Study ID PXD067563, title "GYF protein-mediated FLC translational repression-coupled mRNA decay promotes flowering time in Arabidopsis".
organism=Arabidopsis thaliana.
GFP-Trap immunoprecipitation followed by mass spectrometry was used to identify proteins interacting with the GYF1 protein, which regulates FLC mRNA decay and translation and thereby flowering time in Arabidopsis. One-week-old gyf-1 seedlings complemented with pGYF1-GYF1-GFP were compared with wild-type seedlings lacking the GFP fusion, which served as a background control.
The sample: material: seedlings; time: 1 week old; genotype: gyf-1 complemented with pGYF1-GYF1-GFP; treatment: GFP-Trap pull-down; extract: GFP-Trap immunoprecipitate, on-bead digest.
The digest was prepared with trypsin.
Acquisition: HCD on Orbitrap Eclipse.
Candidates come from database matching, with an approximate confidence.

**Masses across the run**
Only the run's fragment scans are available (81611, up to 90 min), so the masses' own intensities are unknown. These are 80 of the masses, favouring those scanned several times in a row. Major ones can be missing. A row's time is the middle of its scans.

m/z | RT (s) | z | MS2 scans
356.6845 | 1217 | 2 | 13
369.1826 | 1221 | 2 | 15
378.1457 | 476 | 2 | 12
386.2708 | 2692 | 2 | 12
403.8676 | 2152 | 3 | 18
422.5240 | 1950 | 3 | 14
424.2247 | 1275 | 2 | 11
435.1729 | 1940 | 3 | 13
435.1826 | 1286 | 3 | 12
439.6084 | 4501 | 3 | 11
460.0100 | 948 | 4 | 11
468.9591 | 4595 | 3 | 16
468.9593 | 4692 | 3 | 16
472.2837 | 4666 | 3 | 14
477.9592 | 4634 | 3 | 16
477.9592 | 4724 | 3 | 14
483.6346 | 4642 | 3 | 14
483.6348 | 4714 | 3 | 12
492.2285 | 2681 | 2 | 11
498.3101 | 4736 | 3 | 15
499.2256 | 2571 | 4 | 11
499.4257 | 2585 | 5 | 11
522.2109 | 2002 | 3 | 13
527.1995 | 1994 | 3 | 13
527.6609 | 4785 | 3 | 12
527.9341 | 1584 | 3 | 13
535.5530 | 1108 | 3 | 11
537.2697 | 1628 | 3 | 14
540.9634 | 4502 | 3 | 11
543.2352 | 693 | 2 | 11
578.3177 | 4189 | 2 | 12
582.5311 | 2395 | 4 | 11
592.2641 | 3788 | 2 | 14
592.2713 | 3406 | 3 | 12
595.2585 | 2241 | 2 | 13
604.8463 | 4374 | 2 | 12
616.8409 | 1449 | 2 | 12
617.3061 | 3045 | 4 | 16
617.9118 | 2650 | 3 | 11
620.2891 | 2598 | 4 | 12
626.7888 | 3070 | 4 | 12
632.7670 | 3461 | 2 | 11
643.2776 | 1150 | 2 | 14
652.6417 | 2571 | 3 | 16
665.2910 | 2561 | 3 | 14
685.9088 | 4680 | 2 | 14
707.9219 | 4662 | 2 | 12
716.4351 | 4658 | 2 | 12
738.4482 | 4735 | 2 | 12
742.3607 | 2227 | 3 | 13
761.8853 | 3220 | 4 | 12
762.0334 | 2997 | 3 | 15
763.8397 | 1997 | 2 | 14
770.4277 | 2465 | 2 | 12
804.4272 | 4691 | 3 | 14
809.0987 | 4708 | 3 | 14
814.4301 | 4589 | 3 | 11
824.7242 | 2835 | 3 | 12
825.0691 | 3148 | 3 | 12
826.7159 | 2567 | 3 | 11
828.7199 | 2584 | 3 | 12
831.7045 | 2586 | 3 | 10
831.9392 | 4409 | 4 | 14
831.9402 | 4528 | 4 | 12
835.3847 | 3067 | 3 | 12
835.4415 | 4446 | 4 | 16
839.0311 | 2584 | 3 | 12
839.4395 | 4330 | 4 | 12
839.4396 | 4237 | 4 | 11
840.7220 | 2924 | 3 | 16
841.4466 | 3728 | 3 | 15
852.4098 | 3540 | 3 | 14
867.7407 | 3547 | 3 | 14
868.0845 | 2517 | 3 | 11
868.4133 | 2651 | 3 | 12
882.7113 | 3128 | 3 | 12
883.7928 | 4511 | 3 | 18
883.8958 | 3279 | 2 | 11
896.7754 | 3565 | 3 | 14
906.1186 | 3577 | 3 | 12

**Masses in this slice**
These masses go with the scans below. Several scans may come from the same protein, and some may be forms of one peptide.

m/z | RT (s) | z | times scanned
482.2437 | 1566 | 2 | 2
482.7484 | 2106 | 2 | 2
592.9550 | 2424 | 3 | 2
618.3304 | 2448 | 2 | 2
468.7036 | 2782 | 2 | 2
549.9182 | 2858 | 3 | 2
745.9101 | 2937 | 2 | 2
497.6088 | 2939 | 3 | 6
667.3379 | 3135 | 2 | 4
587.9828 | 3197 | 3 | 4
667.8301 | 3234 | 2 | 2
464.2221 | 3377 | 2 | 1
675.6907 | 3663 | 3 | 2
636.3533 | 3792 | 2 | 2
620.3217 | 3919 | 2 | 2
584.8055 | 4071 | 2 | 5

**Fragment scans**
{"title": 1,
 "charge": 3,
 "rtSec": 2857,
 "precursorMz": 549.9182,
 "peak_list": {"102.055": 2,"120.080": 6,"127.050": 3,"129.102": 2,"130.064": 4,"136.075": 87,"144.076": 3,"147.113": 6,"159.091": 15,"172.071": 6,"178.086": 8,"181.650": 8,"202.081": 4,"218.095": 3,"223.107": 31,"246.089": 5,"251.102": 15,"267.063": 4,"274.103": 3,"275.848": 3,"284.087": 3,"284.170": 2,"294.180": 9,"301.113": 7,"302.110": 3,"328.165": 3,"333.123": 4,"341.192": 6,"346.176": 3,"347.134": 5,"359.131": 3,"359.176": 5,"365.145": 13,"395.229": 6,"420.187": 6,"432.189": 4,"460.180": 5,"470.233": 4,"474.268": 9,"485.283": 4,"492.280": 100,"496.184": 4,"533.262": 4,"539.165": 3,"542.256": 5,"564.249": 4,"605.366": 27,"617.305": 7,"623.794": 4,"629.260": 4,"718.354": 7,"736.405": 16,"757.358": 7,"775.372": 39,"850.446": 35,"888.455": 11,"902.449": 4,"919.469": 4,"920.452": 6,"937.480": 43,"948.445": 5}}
Assigned peaks:
- 775.372: y7
- 159.091: immonium W
- 888.455: y8
- 301.113: b3
- 757.358: y7-H2O
- 617.305: y5
- 718.354: y6
- 172.071: b2
- 120.080: immonium F
- 147.113: y1
- 341.192: y3
- 460.180: TGDW internal
- 470.233: y4
- 623.794: y11++
- 144.076: a2
- 274.103: TGD internal
- 284.087: b3-NH3
- 284.170: y2
- 102.055: immonium E
- 129.102: y1-H2O
Shortlist:
#1 NGETGDWIGTFEGHK | 99%
Protein: Serine-threonine kinase receptor-associated protein (At1g52730, Q9SSS7)
Likely interfering peptide: YSNMIPTFK, 2+, precursor 550.78. Ions: b2 251.102, y2 294.180, b3 365.145, y3 395.229, y4 492.280, b4 496.184, y5 605.366, y6 736.405, y7 850.446, y8 937.480

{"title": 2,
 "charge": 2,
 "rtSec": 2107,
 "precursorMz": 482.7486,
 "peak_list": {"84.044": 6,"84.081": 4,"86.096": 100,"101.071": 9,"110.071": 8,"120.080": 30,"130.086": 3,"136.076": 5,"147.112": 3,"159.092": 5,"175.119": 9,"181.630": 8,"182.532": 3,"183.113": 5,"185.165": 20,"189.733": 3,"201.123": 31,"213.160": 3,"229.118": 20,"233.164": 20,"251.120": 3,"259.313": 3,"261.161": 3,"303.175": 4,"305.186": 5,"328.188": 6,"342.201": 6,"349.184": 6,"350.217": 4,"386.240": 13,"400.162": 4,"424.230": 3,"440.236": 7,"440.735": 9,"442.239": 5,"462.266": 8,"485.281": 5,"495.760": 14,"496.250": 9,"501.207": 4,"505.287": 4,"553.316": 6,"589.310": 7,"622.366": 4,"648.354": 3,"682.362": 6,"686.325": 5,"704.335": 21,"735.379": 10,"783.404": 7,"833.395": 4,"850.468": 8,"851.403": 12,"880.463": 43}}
Assigned peaks:
- 86.096: immonium L/I
- 120.080: immonium F
- 704.335: y6
- 233.164: a2
- 851.403: y7
- 110.071: immonium H
- 589.310: y5
- 686.325: y6-H2O
- 442.239: y4
- 305.186: y3
- 84.081: immonium K-NH3
- 833.395: y7-H2O
- 501.207: DFHT internal
- 400.162: DFH internal
- 261.161: b2
- 147.112: y1
- 130.086: y1-NH3
- 424.230: y4-H2O
Shortlist:
#1 LFDFHTGK | 99%
Protein: a variant or close relative of Serine-threonine kinase receptor-associated protein (At1g52730, Q9SSS7)
Likely interfering peptide: VLDIQPTEIHQR, 3+, precursor 483.60. Ions: y1 175.119, b2 213.160, y2 303.175, b3 328.188, y3 440.236, y4 553.316, y5 682.362, y7 880.463

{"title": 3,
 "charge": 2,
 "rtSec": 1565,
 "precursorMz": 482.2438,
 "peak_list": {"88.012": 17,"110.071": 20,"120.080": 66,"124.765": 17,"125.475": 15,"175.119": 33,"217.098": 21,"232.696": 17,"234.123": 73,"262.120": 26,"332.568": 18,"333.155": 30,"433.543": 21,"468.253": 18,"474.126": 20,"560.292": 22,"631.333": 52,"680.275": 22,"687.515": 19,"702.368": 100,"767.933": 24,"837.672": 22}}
Assigned peaks:
- 702.368: y6
- 234.123: a2
- 120.080: immonium F
- 631.333: y5
- 175.119: y1
- 333.155: b3
- 262.120: b2
- 560.292: y4
- 110.071: immonium H
Shortlist:
#1 NFAAFTHR | 99%
Protein: Soluble inorganic pyrophosphatase 2 (PPA2, P21216)

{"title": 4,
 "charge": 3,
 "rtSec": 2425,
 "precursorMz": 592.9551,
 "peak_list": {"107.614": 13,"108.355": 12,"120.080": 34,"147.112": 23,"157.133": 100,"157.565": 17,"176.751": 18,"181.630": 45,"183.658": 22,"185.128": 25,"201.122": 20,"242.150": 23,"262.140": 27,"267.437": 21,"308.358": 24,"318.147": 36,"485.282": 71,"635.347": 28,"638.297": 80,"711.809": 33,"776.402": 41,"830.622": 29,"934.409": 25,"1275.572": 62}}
Assigned peaks:
- 157.133: a2
- 638.297: y11++
- 1275.572: y11
- 318.147: GLM(+15.99) internal
- 711.809: y12++
- 262.140: y2
- 934.409: y8
- 185.128: b2
- 242.150: b3
- 147.112: y1
Shortlist:
#1 AIGLM(+15.99)PMIDQGEKDDK | 90%
Protein: Soluble inorganic pyrophosphatase 2 (PPA2, P21216) (or a close relative)

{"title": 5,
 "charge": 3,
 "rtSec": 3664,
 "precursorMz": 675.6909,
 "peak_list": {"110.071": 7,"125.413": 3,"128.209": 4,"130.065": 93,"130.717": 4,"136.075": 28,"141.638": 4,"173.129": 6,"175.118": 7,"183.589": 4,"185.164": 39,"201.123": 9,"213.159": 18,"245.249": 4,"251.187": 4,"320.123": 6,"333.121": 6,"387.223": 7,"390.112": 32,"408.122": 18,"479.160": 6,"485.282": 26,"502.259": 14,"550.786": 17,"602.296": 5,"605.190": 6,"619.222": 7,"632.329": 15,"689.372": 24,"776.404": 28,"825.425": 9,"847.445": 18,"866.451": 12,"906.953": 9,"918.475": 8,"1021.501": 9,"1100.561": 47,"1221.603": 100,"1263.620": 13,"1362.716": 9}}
Assigned peaks:
- 1100.561: y9
- 185.164: a2
- 136.075: immonium Y
- 213.159: b2
- 550.786: y9++
- 502.259: y8++
- 1263.620: y10
- 866.451: y7
- 906.953: y15++
- 825.425: y14++
- 175.118: y1
- 387.223: SSIV internal
- 110.071: immonium H
Shortlist:
#1 VLYSSIVYPHNYGFIPR | 99%
Protein: Soluble inorganic pyrophosphatase 2 (PPA2, P21216)

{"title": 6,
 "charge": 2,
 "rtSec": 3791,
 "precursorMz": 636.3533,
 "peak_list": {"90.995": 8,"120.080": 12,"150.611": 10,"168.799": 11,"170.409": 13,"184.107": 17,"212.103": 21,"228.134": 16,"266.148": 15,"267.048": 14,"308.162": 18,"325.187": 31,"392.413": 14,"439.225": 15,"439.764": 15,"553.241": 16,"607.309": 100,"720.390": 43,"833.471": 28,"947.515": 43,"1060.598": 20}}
Assigned peaks:
- 607.309: y5
- 947.515: y8
- 720.390: y6
- 325.187: b3
- 833.471: y7
- 212.103: b2
- 1060.598: y9
- 308.162: b3-NH3
- 184.107: a2
- 228.134: LN internal
- 439.225: b4
- 120.080: immonium F
Shortlist:
#1 NPLNILPSFEK | 99%
Protein: Branched-chain-amino-acid aminotransferase-like protein 1 (At3g05190, Q8W0Z7) (or a close relative)

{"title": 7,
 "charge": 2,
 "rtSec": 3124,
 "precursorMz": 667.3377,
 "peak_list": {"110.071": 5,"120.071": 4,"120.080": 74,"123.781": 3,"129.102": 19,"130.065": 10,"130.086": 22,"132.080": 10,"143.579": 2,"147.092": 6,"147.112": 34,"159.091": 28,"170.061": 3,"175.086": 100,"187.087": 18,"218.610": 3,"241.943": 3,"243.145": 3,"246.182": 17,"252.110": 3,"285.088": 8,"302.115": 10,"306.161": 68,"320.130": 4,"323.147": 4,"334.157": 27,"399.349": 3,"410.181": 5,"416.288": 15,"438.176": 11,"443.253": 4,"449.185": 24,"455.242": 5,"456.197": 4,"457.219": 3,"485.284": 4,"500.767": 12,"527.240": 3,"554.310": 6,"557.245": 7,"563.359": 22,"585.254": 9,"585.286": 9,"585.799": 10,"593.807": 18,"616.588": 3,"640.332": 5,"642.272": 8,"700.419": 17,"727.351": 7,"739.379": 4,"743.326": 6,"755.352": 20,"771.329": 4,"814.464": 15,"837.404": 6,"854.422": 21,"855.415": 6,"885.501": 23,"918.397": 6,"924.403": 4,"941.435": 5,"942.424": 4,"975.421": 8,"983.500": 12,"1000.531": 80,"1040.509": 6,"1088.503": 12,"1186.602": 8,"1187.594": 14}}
Assigned peaks:
- 1000.531: y9
- 120.080: immonium F
- 306.161: a2
- 147.112: y1
- 159.091: immonium W
- 334.157: b2
- 449.185: b3
- 885.501: y8
- 563.359: y5
- 130.086: y1-NH3
- 129.102: y1-H2O
- 593.807: y10++
- 700.419: y6
- 246.182: y2
- 814.464: y7
- 416.288: y4
- 500.767: y9++
- 983.500: y9-NH3
- 1088.503: b9
- 438.176: DANH internal
- 302.115: WD internal
- 585.286: b10-H2O++
- 975.421: b8
- 1186.602: y10
- 743.326: a6
- 918.397: b7
- 110.071: immonium H
- 455.242: HFGL internal
- 771.329: b6
- 323.147: ANH internal
- 443.253: y8++
- 252.110: NH internal
Shortlist:
#1 FWDANHFGLVK | 99%
Protein: Serine-threonine kinase receptor-associated protein (At1g52730, Q9SSS7)

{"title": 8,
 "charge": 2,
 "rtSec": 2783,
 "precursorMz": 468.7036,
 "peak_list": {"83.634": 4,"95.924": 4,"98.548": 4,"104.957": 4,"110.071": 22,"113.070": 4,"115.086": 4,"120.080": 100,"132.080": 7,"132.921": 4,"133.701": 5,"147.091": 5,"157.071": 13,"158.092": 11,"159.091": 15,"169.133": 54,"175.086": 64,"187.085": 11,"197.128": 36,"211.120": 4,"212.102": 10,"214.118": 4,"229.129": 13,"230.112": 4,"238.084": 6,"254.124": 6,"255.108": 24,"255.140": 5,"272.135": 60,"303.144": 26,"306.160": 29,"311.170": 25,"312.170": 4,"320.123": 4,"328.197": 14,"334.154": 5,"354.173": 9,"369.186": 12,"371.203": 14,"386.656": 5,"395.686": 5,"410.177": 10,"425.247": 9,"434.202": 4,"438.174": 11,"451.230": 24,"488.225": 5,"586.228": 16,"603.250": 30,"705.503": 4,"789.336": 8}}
Against scan 7, the neutral mass is about 397.27 Da lighter. Recurring here: that scan's b2. Moved by the same mass: that scan's y6 to 303.144 (y2 here), y8 to 488.225 (y4 here), y9 to 603.250 (y5 here), y10 to 789.336 (y6 here).
Assigned peaks:
- 120.080: immonium F
- 603.250: y5
- 306.160: a2
- 303.144: y2
- 110.071: immonium H
- 586.228: y5-NH3
- 159.091: immonium W
- 438.174: DANH internal
- 789.336: y6
- 386.656: y6-NH3++
- 488.225: y4
- 334.154: b2
Shortlist:
#1 FWDANHF | 90%
Protein: Serine-threonine kinase receptor-associated protein (At1g52730, Q9SSS7)

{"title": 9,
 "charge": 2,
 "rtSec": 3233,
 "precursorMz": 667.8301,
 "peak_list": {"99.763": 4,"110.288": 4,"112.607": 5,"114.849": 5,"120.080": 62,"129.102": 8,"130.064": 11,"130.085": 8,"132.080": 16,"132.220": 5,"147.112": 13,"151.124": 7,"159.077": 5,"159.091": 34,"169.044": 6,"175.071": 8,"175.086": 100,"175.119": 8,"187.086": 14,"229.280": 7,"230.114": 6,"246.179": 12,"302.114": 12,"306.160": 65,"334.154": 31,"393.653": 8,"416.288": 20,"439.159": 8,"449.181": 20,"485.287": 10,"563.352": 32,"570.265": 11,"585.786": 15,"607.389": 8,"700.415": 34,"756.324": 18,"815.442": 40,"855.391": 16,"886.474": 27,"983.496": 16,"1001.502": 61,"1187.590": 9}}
Against scan 7, the neutral mass is about 0.98 Da heavier. The peaks in common include that scan's b2, b3, y1, y2, y4, y5 and y6. Moved by the same mass: that scan's y7 to 815.442, y8 to 886.474, y9 to 1001.502, y10 to 1187.590.
Assigned peaks:
- 306.160: a2
- 120.080: immonium F
- 1001.502: y9
- 815.442: y7
- 159.091: immonium W
- 700.415: y6
- 563.352: y5
- 334.154: b2
- 886.474: y8
- 449.181: b3
- 416.288: y4
- 983.496: y9-H2O
- 585.786: y10-NH3++
- 147.112: y1
- 302.114: WD internal
- 246.179: y2
- 1187.590: y10
- 129.102: y1-H2O
- 439.159: DAN(+0.98)H internal
- 130.085: y1-NH3
Shortlist:
#1 FWDAN(+0.98)HFGLVK | 99%
Protein: Serine-threonine kinase receptor-associated protein (At1g52730, Q9SSS7)

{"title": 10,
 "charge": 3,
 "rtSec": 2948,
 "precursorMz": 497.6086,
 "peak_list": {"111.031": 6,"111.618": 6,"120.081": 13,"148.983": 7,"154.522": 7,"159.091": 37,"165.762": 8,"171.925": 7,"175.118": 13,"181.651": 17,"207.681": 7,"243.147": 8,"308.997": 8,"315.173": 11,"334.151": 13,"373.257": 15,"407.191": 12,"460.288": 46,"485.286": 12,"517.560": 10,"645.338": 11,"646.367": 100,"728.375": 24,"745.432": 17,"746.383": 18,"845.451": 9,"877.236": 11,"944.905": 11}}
Assigned peaks:
- 646.367: y5
- 460.288: y4
- 159.091: immonium W
- 728.375: b7-H2O
- 746.383: b7
- 745.432: y6
- 373.257: y3
- 175.118: y1
- 315.173: y5-NH3++
- 645.338: b6
- 845.451: b8
Shortlist:
#1 IHAPPETVWSVVR | 99%
Protein: Abscisic acid receptor PYL1 (PYL1, Q8VZS8)

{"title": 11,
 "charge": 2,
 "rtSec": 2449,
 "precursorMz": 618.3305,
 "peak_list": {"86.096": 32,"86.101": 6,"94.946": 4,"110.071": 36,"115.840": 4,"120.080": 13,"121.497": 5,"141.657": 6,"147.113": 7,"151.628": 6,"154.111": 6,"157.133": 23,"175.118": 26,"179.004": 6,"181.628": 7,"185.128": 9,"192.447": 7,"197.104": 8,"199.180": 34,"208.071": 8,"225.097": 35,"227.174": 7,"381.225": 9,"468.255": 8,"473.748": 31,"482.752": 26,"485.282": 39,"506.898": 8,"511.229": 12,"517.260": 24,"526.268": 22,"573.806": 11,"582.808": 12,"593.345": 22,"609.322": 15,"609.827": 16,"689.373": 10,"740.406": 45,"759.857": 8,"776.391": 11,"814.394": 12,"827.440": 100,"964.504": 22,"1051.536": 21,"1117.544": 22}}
Assigned peaks:
- 827.440: y7
- 740.406: y6
- 110.071: immonium H
- 225.097: SH internal
- 86.096: immonium L/I
- 473.748: y8-H2O++
- 482.752: y8++
- 175.118: y1
- 517.260: y9-H2O++
- 157.133: a2
- 526.268: y9++
- 593.345: y5
- 964.504: y8
- 1051.536: y9
- 609.827: parent-H2O++ isotope
- 609.322: parent-H2O++
- 120.080: immonium F
- 582.808: y10++
- 573.806: y10-H2O++
- 185.128: b2
- 197.104: SH-CO internal
Shortlist:
#1 ALSHSFTVFAR | 99%
Protein: Histidinol dehydrogenase, chloroplastic (HISN8, Q9C5U8)

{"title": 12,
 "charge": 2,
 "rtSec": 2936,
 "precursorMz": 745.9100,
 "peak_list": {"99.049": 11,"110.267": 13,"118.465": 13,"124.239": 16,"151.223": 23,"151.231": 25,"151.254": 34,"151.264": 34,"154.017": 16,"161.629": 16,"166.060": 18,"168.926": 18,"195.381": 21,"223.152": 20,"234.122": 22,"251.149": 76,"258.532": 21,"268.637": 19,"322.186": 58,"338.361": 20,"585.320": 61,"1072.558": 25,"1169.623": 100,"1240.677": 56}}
Assigned peaks:
- 1169.623: y10
- 251.149: b2
- 585.320: y10++
- 322.186: b3
- 1240.677: y11
- 1072.558: y9
- 223.152: a2
Shortlist:
#1 IHAPPETVWSVVR | 90%
Protein: Abscisic acid receptor PYL1 (PYL1, Q8VZS8)

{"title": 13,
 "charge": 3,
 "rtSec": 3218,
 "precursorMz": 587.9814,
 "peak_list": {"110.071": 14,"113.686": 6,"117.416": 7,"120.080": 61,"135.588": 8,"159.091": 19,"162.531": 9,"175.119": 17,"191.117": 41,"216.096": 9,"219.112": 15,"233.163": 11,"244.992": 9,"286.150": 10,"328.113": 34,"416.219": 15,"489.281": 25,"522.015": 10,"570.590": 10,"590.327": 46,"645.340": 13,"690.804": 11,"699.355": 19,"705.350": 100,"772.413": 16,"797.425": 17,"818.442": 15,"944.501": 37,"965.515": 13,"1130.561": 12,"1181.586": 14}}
Assigned peaks:
- 705.350: y6
- 120.080: immonium F
- 590.327: y5
- 191.117: a2
- 944.501: b8
- 489.281: y4
- 175.119: y1
- 797.425: b7
- 772.413: y13++
- 818.442: y7
- 219.112: b2
- 110.071: immonium H
- 965.515: y8
- 286.150: y2-NH3
- 216.096: SQ internal
Shortlist:
#1 AFLLHSQFIDTSVQR | 99%
Protein: Protein REDUCED CHLOROPLAST COVERAGE 3 (REC3, F4HZK4)

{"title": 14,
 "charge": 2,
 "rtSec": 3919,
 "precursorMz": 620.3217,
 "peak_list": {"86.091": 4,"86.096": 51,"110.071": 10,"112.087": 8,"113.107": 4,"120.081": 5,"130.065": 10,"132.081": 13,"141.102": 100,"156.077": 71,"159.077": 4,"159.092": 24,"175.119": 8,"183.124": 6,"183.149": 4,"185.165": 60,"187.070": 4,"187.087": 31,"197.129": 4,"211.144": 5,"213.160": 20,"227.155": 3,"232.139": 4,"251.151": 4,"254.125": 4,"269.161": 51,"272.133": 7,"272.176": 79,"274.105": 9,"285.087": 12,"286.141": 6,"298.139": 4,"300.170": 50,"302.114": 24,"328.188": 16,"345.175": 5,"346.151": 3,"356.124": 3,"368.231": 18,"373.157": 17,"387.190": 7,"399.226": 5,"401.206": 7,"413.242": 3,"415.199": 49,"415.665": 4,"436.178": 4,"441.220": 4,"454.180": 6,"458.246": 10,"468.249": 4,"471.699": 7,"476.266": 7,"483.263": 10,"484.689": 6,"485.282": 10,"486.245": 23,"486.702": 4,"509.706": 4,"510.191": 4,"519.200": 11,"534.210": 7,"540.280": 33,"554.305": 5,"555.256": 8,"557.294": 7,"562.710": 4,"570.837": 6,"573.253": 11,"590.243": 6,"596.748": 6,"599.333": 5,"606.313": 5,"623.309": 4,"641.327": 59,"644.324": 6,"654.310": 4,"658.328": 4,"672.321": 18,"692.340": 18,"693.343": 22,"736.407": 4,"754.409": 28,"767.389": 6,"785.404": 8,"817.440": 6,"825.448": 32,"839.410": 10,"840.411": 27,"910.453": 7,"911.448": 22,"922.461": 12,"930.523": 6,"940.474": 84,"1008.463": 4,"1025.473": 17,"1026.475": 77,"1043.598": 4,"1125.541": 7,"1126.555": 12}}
Assigned peaks:
- 940.474: y9
- 272.176: a2
- 156.077: y1
- 185.165: VL-CO internal
- 641.327: y6
- 269.161: y2
- 86.096: immonium L/I
- 300.170: b2
- 415.199: b3
- 540.280: y5
- 825.448: y8
- 754.409: y7
- 302.114: WD internal
- 159.092: immonium W
- 213.160: VL internal
- 368.231: y3
- 328.188: DVL internal
- 922.461: y9-H2O
- 1126.555: y10
- 110.071: immonium H
- 274.105: TGD internal
- 387.190: LTGD internal
- 401.206: DALT internal
- 736.407: y7-H2O
- 251.151: y2-H2O
- 187.070: DA internal
- 159.077: TG internal
Shortlist:
#1 LWDALTGDVLH | 99%
Protein: Serine-threonine kinase receptor-associated protein (At1g52730, Q9SSS7)

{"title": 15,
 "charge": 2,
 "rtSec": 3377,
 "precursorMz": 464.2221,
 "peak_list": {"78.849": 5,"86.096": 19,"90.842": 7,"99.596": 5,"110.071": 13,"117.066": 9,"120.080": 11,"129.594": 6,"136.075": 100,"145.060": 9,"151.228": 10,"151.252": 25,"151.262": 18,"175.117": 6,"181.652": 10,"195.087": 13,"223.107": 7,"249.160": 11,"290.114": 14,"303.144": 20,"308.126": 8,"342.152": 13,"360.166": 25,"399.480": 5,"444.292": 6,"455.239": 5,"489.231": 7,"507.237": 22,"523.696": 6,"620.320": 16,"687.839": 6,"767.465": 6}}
Assigned peaks:
- 136.075: immonium Y
- 360.166: y3
- 507.237: y4
- 303.144: y2
- 86.096: immonium L/I
- 620.320: y5
- 290.114: b3-H2O
- 110.071: immonium H
- 195.087: GH internal
- 120.080: immonium F
- 145.060: b2
- 117.066: a2
- 308.126: b3
- 455.239: LFGH internal
Shortlist:
#1 GSYLFGHF | 99%
Protein: Xyloglucan endotransglucosylase/hydrolase protein 4 (XTH4, Q39099) (or a close relative)

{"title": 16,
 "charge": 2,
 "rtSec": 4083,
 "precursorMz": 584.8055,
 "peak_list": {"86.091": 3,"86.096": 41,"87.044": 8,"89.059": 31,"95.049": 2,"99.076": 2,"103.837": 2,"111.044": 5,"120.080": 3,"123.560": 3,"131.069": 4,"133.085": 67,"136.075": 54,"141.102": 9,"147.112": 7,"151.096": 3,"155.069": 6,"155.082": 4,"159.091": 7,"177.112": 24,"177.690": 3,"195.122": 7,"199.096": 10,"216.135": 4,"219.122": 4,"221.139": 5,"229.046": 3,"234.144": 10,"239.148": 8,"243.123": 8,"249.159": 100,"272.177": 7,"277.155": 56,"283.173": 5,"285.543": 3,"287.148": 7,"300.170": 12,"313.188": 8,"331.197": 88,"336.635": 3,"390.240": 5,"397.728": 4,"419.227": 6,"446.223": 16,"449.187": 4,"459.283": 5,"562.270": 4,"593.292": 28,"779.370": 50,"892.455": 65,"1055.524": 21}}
Assigned peaks:
- 249.159: a2
- 331.197: y3
- 892.455: y7
- 277.155: b2
- 136.075: immonium Y
- 779.370: y6
- 86.096: immonium L/I
- 593.292: y5
- 1055.524: y8
- 446.223: y4
- 300.170: LW internal
- 234.144: y2
- 313.188: y3-H2O
- 147.112: y1
- 159.091: immonium W
- 272.177: LW-CO internal
- 390.240: b3
- 216.135: y2-H2O
- 120.080: immonium F
Shortlist:
#1 IYLWFDPSK | 99%
Protein: Xyloglucan endotransglucosylase/hydrolase protein 4 (XTH4, Q39099)

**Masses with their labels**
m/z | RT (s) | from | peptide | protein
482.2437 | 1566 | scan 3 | NFAAFTHR | PPA2
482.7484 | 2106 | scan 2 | LFDFHTGK | a variant or close relative of Serine-threonine kinase receptor-associated protein (Q9SSS7)
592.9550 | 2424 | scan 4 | AIGLM(+15.99)PMIDQGEKDDK | PPA2 (or a close relative)
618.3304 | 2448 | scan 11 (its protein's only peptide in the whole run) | ALSHSFTVFAR | HISN8 (rests on one peptide)
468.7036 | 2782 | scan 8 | FWDANHF | Serine-threonine kinase receptor-associated protein (Q9SSS7)
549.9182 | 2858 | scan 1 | NGETGDWIGTFEGHK | Serine-threonine kinase receptor-associated protein (Q9SSS7)
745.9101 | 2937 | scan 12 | IHAPPETVWSVVR | PYL1
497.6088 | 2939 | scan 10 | IHAPPETVWSVVR | PYL1
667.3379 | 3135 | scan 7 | FWDANHFGLVK | Serine-threonine kinase receptor-associated protein (Q9SSS7)
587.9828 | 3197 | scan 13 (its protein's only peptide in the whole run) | AFLLHSQFIDTSVQR | REC3 (rests on one peptide)
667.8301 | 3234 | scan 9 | FWDAN(+0.98)HFGLVK | Serine-threonine kinase receptor-associated protein (Q9SSS7)
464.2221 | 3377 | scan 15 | GSYLFGHF | XTH4 (or a close relative)
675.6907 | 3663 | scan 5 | VLYSSIVYPHNYGFIPR | PPA2
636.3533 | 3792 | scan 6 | NPLNILPSFEK | At3g05190 (or a close relative)
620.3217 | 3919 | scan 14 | LWDALTGDVLH | Serine-threonine kinase receptor-associated protein (Q9SSS7)
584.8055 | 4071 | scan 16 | IYLWFDPSK | XTH4

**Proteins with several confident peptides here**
- Scans 1, 2, 7, 8, 9 and 14: 5 peptides of Serine-threonine kinase receptor-associated protein (At1g52730, Q9SSS7) or of its close relatives.
- Scans 3, 4 and 5: 3 peptides of Soluble inorganic pyrophosphatase 2 (PPA2, P21216). These scans cover residues 28-35, 83-99 and 128-143 of its 218 residues. 1 of the peptides could also come from a close relative.
- Scans 15 and 16: 2 peptides of Xyloglucan endotransglucosylase/hydrolase protein 4 (XTH4, Q39099). These scans cover residues 73-80 and 141-149 of its 296 residues. 1 of the peptides could also come from a close relative.